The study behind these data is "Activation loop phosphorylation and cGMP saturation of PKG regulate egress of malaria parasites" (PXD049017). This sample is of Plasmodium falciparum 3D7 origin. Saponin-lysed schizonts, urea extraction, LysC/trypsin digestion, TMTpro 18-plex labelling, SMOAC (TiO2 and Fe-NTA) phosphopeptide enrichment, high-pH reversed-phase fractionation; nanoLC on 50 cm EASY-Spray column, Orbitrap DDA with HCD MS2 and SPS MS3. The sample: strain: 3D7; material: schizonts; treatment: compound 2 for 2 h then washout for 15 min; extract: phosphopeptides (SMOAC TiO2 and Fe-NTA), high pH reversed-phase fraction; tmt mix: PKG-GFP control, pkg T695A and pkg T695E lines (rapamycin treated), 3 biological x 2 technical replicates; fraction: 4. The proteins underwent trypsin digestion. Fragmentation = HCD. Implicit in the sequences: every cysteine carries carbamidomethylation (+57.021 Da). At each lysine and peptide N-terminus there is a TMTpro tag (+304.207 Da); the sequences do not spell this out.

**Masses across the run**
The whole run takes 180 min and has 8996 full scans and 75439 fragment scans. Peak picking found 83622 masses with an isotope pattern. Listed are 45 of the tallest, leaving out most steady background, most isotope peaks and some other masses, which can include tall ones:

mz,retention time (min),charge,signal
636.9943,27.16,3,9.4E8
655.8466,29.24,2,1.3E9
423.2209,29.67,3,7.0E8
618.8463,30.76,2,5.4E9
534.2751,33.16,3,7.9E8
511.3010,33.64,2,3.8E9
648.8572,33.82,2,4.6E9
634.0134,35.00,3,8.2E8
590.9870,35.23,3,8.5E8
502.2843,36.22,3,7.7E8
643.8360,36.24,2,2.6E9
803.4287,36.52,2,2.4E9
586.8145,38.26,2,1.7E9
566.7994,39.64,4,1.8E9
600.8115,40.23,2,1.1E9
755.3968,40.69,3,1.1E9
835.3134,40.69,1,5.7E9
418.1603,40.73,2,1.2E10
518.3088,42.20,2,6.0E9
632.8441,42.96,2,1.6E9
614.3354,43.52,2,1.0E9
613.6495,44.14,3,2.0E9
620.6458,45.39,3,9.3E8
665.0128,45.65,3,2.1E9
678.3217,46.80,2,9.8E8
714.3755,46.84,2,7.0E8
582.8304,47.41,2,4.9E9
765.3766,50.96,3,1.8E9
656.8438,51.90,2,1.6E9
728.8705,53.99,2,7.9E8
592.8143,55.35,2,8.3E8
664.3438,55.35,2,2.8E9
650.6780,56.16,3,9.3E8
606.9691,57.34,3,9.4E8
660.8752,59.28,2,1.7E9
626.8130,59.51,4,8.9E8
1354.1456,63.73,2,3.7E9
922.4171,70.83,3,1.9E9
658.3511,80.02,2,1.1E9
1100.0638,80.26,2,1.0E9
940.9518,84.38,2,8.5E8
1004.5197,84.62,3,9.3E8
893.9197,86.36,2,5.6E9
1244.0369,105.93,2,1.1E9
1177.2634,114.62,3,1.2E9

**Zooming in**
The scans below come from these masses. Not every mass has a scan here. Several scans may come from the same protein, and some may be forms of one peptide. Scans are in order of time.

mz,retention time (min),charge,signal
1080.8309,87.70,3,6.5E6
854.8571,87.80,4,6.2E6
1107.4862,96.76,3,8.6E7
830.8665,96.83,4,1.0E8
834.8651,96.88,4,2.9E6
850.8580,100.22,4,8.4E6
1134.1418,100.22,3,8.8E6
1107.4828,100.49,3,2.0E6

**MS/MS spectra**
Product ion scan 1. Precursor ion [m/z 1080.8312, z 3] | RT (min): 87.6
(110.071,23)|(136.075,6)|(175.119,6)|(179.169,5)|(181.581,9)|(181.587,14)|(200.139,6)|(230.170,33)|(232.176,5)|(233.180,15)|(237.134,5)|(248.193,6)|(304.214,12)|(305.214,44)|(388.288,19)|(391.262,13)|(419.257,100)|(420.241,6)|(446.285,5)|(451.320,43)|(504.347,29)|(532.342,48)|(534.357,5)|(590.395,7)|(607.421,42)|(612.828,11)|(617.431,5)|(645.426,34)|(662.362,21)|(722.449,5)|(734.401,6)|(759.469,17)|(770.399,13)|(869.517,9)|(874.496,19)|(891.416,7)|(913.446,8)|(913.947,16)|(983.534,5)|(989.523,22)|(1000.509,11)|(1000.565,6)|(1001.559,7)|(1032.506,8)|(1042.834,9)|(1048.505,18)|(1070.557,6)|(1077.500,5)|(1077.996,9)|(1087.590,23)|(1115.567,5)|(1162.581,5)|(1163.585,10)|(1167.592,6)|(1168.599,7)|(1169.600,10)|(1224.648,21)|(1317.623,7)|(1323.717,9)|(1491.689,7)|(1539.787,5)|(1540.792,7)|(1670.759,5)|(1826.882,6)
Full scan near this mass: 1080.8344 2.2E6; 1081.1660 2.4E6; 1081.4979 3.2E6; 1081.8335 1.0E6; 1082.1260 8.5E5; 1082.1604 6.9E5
Labelled peaks:
ion	m/z
H immonium	110.071
int(VH)	237.134
y2++	304.214
intact tag	305.214
a1	391.262
b1	419.257
y1	451.320
a2	504.347
b2	532.342
y2-NH3	590.395
y2	607.421
y7++	612.828
a3	617.431
b3	645.426
y8++	662.362
y3	722.449
b4	759.469
y10++	770.399
y4	869.517
b5	874.496
y13++	913.446
y13++ iso1	913.947
y5-NH3	983.534
b6	989.523
y5	1000.565
y6-NH3	1070.557
y17-H3PO4++	1077.500
y17-H3PO4++ iso1	1077.996
y6	1087.590
b8-H3PO4	1115.567
y7	1224.648
b10-H3PO4	1317.623
y8	1323.717
y10	1539.787
y10 iso1	1540.792
Leading candidate: NILNDDGS(+79.97)SDGNDTDVHSMFDRK (confidence 70%) or NILNDDGSS(+79.97)DGNDTDVHSMFDRK (confidence 30%)
The doubt is over which residue is modified.
From: cAMP-dependent protein kinase regulatory subunit (PF3D7_1223100, Q7KQK0)

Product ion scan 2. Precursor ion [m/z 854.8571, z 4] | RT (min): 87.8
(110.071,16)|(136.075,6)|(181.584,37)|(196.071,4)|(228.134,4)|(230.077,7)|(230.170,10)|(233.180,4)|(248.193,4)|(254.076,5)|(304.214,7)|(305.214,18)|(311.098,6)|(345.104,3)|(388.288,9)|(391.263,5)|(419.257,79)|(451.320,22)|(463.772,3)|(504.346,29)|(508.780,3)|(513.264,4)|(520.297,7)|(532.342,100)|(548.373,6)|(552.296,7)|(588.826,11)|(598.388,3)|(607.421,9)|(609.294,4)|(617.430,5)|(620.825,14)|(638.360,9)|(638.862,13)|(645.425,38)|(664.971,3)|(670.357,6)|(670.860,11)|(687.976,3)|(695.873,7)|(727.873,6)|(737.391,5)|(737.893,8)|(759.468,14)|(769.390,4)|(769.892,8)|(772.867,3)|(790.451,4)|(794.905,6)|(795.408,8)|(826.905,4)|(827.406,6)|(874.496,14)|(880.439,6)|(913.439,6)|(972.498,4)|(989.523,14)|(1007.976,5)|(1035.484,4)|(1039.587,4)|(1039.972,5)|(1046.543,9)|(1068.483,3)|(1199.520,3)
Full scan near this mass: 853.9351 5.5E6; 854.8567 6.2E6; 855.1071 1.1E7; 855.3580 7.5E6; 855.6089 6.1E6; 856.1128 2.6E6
Labelled peaks:
ion	m/z
H immonium	110.071
int(LN)	228.134
int(ND)	230.077
y2++	304.214
intact tag	305.214
int(NDD)	345.104
a1	391.263
b1	419.257
y1	451.320
a2	504.346
y5++	508.780
y6-CH4SO++	520.297
b2	532.342
y6++	552.296
y7-CH4SO++	588.826
y2	607.421
a3	617.430
y7++	620.825
y8-CH4SO++	638.360
y8-CH4SO++ iso1	638.862
b3	645.425
y8++	670.357
y9-CH4SO++	695.873
y9++	727.873
b4	759.468
y10-H3PO4++	769.390
y11-H3PO4++	826.905
y11-H3PO4++ iso1	827.406
b5	874.496
b6-NH3	972.498
b6	989.523
y6-CH4SO	1039.587
b7	1046.543
Leading candidate: NILNDDGS(+79.97)S(+79.97)DGNDT(+79.97)DVHSM(+15.99)FDRK (confidence 90%)
From: cAMP-dependent protein kinase regulatory subunit (PF3D7_1223100, Q7KQK0)

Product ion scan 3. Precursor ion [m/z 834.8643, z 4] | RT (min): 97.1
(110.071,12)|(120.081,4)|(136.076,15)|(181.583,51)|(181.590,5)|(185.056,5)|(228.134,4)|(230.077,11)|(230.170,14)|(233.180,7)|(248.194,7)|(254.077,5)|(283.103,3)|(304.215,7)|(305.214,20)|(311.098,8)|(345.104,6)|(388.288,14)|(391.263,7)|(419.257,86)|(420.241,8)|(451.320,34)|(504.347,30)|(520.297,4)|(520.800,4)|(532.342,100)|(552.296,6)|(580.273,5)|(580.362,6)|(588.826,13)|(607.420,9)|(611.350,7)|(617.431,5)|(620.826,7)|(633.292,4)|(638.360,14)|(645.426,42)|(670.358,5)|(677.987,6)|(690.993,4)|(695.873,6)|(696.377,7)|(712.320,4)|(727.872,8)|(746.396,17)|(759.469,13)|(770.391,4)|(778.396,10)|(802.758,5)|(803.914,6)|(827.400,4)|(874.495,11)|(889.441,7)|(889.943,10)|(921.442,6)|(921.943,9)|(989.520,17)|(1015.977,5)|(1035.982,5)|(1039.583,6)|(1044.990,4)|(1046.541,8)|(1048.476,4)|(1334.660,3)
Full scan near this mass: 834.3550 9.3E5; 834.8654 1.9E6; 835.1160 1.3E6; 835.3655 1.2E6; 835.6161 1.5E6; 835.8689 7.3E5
Against scan 2, the neutral mass is about 79.97 Da lighter. The peaks in common include scan 2's b7, y1, y2, y2++, y6++, y7++, y8++ and y9++.
Labelled peaks:
ion	m/z
H immonium	110.071
F immonium	120.081
int(LN)	228.134
int(ND)	230.077
y2++	304.215
intact tag	305.214
int(NDD)	345.104
a1	391.263
b1	419.257
y1	451.320
a2	504.347
y6-CH4SO++	520.297
y6-CH4SO++ iso1	520.800
b2	532.342
y6++	552.296
y7-CH4SO++	588.826
y2	607.420
a3	617.431
y7++	620.826
y8-CH4SO++	638.360
b3	645.426
y8++	670.358
y9-CH4SO++	695.873
y9-CH4SO++ iso1	696.377
y9++	727.872
y10-CH4SO++	746.396
b4	759.469
y10++	778.396
y11-NH3++	827.400
b5	874.495
y13-CH4SO++	889.441
y13-CH4SO++ iso1	889.943
y13++	921.442
y13++ iso1	921.943
b6	989.520
y6-CH4SO	1039.583
b7	1046.541
Leading candidate: NILNDDGS(+79.97)S(+79.97)DGNDTDVHSM(+15.99)FDRK (confidence 98%)
From: cAMP-dependent protein kinase regulatory subunit (PF3D7_1223100, Q7KQK0)

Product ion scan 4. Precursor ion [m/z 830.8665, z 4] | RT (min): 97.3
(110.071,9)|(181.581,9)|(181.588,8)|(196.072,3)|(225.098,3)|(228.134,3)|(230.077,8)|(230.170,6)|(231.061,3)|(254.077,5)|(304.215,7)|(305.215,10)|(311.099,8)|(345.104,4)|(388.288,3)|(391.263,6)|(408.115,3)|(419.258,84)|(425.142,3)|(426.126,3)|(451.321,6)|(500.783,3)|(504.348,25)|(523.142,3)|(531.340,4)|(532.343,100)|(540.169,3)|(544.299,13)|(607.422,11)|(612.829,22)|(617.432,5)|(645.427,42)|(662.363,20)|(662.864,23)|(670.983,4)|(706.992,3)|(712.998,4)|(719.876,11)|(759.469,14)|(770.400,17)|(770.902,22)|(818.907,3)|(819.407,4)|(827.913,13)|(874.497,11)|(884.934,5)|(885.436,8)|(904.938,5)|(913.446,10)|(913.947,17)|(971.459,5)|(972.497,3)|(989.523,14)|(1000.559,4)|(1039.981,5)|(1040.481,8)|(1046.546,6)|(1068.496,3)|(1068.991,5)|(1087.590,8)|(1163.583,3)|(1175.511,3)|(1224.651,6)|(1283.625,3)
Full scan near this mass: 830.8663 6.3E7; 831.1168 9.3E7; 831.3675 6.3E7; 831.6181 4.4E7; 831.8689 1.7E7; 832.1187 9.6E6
Relative to scan 3, the neutral mass is about 15.99 Da lighter. Recurring here: scan 3's b3, b4, b5, b6, b7, y1, y2 and y2++. Shifted by that mass, divided by the ion's charge: that scan's y6++ to 544.299, y7++ to 612.829, y8++ to 662.363, y9++ to 719.876, y10++ to 770.400.
Labelled peaks:
ion	m/z
H immonium	110.071
int(HS)	225.098
int(LN)	228.134
int(ND)	230.077
int(DD)	231.061
y2++	304.215
intact tag	305.215
int(NDD)	345.104
a1	391.263
b1	419.258
y1	451.321
y5++	500.783
a2	504.348
b2	532.343
y6++	544.299
y2	607.422
y7++	612.829
a3	617.432
b3	645.427
y8++	662.363
y8++ iso1	662.864
y9++	719.876
b4	759.469
y10++	770.400
y10++ iso1	770.902
y11-H2O++	818.907
y11-NH3++	819.407
y11++	827.913
b5	874.497
y12++	884.934
y12++ iso1	885.436
y13-NH3++	904.938
y13++	913.446
y13++ iso1	913.947
b6-NH3	972.497
b6	989.523
y5	1000.559
b7	1046.546
y6	1087.590
y7	1224.651
Leading candidate: NILNDDGS(+79.97)S(+79.97)DGNDTDVHSMFDRK (confidence 99%)
From: cAMP-dependent protein kinase regulatory subunit (PF3D7_1223100, Q7KQK0)

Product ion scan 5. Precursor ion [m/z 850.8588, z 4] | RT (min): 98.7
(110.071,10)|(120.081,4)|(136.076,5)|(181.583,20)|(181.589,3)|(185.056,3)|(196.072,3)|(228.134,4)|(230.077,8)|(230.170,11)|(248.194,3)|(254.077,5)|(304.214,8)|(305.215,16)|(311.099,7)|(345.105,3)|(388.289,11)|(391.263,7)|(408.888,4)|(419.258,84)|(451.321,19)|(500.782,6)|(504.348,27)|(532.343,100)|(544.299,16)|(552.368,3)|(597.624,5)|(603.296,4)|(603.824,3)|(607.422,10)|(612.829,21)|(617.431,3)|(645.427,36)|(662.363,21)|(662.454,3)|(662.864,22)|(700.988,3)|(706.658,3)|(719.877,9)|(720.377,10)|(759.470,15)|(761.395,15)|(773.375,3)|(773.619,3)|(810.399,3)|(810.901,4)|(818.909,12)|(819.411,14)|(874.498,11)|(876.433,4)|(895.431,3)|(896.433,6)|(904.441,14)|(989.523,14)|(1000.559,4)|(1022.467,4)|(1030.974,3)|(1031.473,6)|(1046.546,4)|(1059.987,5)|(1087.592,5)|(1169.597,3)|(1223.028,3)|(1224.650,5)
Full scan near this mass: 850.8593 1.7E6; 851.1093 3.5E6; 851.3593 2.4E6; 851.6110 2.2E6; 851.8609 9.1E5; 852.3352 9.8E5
Against scan 4, this peptide measures about 79.97 Da heavier. Recurring here: scan 4's y5, y5++, y6, y6++, y7, y7++, y8++ and y9++.
Labelled peaks:
ion	m/z
H immonium	110.071
F immonium	120.081
int(LN)	228.134
int(ND)	230.077
y2++	304.214
intact tag	305.215
int(NDD)	345.105
a1	391.263
y7+++	408.888
b1	419.258
y1	451.321
y5++	500.782
a2	504.348
b2	532.343
y6++	544.299
y7-H2O++	603.824
y2	607.422
y7++	612.829
a3	617.431
b3	645.427
y8++	662.363
y8++ iso1	662.864
y9++	719.877
y9++ iso1	720.377
b4	759.470
y10-H3PO4++	761.395
y11-H3PO4++	818.909
y11-H3PO4++ iso1	819.411
b5	874.498
y13-H3PO4++	904.441
b6	989.523
y5	1000.559
b7	1046.546
y6	1087.592
y7	1224.650
Leading candidate: NILNDDGS(+79.97)S(+79.97)DGNDT(+79.97)DVHSMFDRK (confidence 95%)
From: cAMP-dependent protein kinase regulatory subunit (PF3D7_1223100, Q7KQK0)

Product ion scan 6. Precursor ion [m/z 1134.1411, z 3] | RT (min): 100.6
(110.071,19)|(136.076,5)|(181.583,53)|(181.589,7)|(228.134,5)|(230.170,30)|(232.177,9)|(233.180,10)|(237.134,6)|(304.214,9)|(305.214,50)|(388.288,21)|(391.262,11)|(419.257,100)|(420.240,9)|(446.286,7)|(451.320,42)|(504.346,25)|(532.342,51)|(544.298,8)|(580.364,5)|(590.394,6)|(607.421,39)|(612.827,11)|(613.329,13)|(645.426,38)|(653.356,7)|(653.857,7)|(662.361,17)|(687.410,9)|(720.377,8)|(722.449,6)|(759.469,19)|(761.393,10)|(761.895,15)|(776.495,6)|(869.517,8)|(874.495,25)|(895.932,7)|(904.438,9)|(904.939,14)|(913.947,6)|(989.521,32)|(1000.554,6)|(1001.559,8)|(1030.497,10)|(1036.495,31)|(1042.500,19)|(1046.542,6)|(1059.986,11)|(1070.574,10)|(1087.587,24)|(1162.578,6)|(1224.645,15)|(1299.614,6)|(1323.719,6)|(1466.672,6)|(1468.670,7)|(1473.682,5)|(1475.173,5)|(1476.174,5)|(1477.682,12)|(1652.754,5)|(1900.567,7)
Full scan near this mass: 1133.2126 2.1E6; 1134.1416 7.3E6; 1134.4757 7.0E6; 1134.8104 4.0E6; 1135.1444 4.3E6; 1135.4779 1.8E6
The same neutral mass as scan 5, at another charge, but 2 min later. The peaks in common include scan 5's y2, y2++, y5, y6, y6++, y7, y7++ and y8++.
Labelled peaks:
ion	m/z
H immonium	110.071
int(LN)	228.134
int(VH)	237.134
y2++	304.214
intact tag	305.214
a1	391.262
b1	419.257
y1	451.320
a2	504.346
b2	532.342
y6++	544.298
y2-NH3	590.394
y2	607.421
y7++	612.827
y7++ iso1	613.329
b3	645.426
y8-H2O++	653.356
y8-H2O++ iso1	653.857
y8++	662.361
y3	722.449
b4	759.469
y10-H3PO4++	761.393
y10-H3PO4++ iso1	761.895
y4	869.517
b5	874.495
y13-H3PO4++	904.438
y13-H3PO4++ iso1	904.939
b6	989.521
y5	1000.554
b7	1046.542
y6	1087.587
y7	1224.645
y8	1323.719
Leading candidate: NILNDDGS(+79.97)S(+79.97)DGNDT(+79.97)DVHSMFDRK (confidence 95%)
From: cAMP-dependent protein kinase regulatory subunit (PF3D7_1223100, Q7KQK0)

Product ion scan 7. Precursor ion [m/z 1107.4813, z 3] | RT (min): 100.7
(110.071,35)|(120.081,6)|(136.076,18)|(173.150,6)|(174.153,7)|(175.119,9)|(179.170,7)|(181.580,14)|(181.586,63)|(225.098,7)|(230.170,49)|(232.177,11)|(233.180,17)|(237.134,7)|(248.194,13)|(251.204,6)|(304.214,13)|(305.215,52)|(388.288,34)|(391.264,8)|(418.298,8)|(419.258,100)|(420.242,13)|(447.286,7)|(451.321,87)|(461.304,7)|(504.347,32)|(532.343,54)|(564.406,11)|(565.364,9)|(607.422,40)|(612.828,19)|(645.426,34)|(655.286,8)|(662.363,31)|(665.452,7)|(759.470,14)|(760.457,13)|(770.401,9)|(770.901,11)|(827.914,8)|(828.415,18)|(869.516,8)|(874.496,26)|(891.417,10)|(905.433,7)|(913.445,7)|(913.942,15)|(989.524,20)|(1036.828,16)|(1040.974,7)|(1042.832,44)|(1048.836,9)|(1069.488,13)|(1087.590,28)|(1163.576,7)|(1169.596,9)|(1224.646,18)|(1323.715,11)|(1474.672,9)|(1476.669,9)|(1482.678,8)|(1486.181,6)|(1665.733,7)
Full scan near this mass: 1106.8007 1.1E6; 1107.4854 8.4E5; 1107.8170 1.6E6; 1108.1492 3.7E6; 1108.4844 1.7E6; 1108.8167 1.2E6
The same neutral mass as scan 4, at another charge, but 3 min later. The peaks in common include that scan's y2++, y6, y7, y7++, y8++, y10++, y11++ and y13++.
Labelled peaks:
ion	m/z
H immonium	110.071
F immonium	120.081
int(HS)	225.098
int(VH)	237.134
y2++	304.214
intact tag	305.215
a1	391.264
b1	419.258
y1	451.321
a2	504.347
b2	532.343
y2	607.422
y7++	612.828
b3	645.426
y8++	662.363
b4	759.470
y10++	770.401
y10++ iso1	770.901
y11++	827.914
y4	869.516
b5	874.496
y13++	913.445
y13++ iso1	913.942
b6	989.524
y6	1087.590
y7	1224.646
y8	1323.715
Leading candidate: NILNDDGS(+79.97)S(+79.97)DGNDTDVHSMFDRK (confidence 99%)
From: cAMP-dependent protein kinase regulatory subunit (PF3D7_1223100, Q7KQK0)

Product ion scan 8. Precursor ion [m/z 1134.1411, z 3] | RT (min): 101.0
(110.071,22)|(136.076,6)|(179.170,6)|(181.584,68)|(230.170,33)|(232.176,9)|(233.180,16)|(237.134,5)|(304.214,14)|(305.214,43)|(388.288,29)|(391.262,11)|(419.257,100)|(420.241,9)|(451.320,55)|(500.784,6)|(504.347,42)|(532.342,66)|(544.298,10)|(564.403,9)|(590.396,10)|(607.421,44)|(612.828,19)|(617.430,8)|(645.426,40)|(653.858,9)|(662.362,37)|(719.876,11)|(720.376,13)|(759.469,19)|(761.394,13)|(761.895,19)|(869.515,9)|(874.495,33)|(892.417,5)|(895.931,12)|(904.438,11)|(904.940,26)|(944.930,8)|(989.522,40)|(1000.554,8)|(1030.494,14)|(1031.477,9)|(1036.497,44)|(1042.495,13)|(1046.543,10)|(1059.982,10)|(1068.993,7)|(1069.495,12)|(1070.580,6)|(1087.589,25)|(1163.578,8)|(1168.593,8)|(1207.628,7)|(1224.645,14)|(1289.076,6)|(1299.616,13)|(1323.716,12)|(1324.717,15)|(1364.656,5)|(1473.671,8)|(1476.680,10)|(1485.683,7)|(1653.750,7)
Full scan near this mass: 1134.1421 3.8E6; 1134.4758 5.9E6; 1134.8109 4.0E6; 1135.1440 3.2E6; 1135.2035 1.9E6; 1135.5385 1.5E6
The same precursor as scan 6 and at about the same time. Shared peaks include scan 6's y4, y5, y6, y6++, y7, y7++, y8 and y8++.
Labelled peaks:
ion	m/z
H immonium	110.071
int(VH)	237.134
y2++	304.214
intact tag	305.214
a1	391.262
b1	419.257
y1	451.320
y5++	500.784
a2	504.347
b2	532.342
y6++	544.298
y2-NH3	590.396
y2	607.421
y7++	612.828
a3	617.430
b3	645.426
y8++	662.362
y9++	719.876
y9++ iso1	720.376
b4	759.469
y10-H3PO4++	761.394
y10-H3PO4++ iso1	761.895
y4	869.515
b5	874.495
y13-H3PO4++	904.438
b6	989.522
y5	1000.554
b7	1046.543
y6	1087.589
y7-NH3	1207.628
y7	1224.645
y8	1323.716
y8 iso1	1324.717
Leading candidate: NILNDDGS(+79.97)S(+79.97)DGNDT(+79.97)DVHSMFDRK (confidence 95%)
From: cAMP-dependent protein kinase regulatory subunit (PF3D7_1223100, Q7KQK0)

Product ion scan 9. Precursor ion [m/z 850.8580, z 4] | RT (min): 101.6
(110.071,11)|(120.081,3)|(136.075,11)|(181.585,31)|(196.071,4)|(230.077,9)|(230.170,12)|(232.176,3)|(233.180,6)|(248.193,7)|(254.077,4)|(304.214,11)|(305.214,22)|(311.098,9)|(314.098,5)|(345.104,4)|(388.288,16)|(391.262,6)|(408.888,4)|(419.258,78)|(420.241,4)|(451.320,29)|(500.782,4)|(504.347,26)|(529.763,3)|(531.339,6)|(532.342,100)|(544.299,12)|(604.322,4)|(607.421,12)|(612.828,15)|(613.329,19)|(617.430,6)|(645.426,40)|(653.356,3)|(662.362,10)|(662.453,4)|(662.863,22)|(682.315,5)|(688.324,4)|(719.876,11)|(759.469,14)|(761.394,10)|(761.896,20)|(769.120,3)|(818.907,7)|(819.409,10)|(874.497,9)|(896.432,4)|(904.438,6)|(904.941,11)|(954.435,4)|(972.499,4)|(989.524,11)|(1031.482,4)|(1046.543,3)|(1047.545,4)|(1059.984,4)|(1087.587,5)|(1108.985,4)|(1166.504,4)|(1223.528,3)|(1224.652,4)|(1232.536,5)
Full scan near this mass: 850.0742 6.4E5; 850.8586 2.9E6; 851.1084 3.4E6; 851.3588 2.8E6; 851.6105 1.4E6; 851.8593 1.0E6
The same neutral mass as scan 6, at another charge. Shared peaks include scan 6's y1, y2, y2++, y6, y6++, y7, y7++ and y8++.
Labelled peaks:
ion	m/z
H immonium	110.071
F immonium	120.081
int(ND)	230.077
y2++	304.214
intact tag	305.214
int(NDD)	345.104
a1	391.262
y7+++	408.888
b1	419.258
y1	451.320
y5++	500.782
a2	504.347
b2	532.342
y6++	544.299
y2	607.421
y7++	612.828
y7++ iso1	613.329
a3	617.430
b3	645.426
y8-H2O++	653.356
y8++	662.362
y9++	719.876
b4	759.469
y10-H3PO4++	761.394
y11-H3PO4++	818.907
y11-H3PO4++ iso1	819.409
b5	874.497
y13-H3PO4++	904.438
y13-H3PO4++ iso1	904.941
b6-NH3	972.499
b6	989.524
b7	1046.543
b7 iso1	1047.545
y6	1087.587
y7	1224.652
Leading candidate: NILNDDGS(+79.97)S(+79.97)DGNDT(+79.97)DVHSMFDRK (confidence 95%)
From: cAMP-dependent protein kinase regulatory subunit (PF3D7_1223100, Q7KQK0)

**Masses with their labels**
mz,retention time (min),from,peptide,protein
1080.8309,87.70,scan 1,NILNDDGS(+79.97)SDGNDTDVHSMFDRK (site uncertain),cAMP-dependent protein kinase regulatory subunit (Q7KQK0)
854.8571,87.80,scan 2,NILNDDGS(+79.97)S(+79.97)DGNDT(+79.97)DVHSM(+15.99)FDRK,cAMP-dependent protein kinase regulatory subunit (Q7KQK0)
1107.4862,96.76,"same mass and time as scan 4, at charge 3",NILNDDGS(+79.97)S(+79.97)DGNDTDVHSMFDRK,cAMP-dependent protein kinase regulatory subunit (Q7KQK0)
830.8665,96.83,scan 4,NILNDDGS(+79.97)S(+79.97)DGNDTDVHSMFDRK,cAMP-dependent protein kinase regulatory subunit (Q7KQK0)
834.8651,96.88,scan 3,NILNDDGS(+79.97)S(+79.97)DGNDTDVHSM(+15.99)FDRK,cAMP-dependent protein kinase regulatory subunit (Q7KQK0)
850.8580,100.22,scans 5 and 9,NILNDDGS(+79.97)S(+79.97)DGNDT(+79.97)DVHSMFDRK,cAMP-dependent protein kinase regulatory subunit (Q7KQK0)
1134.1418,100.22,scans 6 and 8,NILNDDGS(+79.97)S(+79.97)DGNDT(+79.97)DVHSMFDRK,cAMP-dependent protein kinase regulatory subunit (Q7KQK0)
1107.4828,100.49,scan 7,NILNDDGS(+79.97)S(+79.97)DGNDTDVHSMFDRK,cAMP-dependent protein kinase regulatory subunit (Q7KQK0)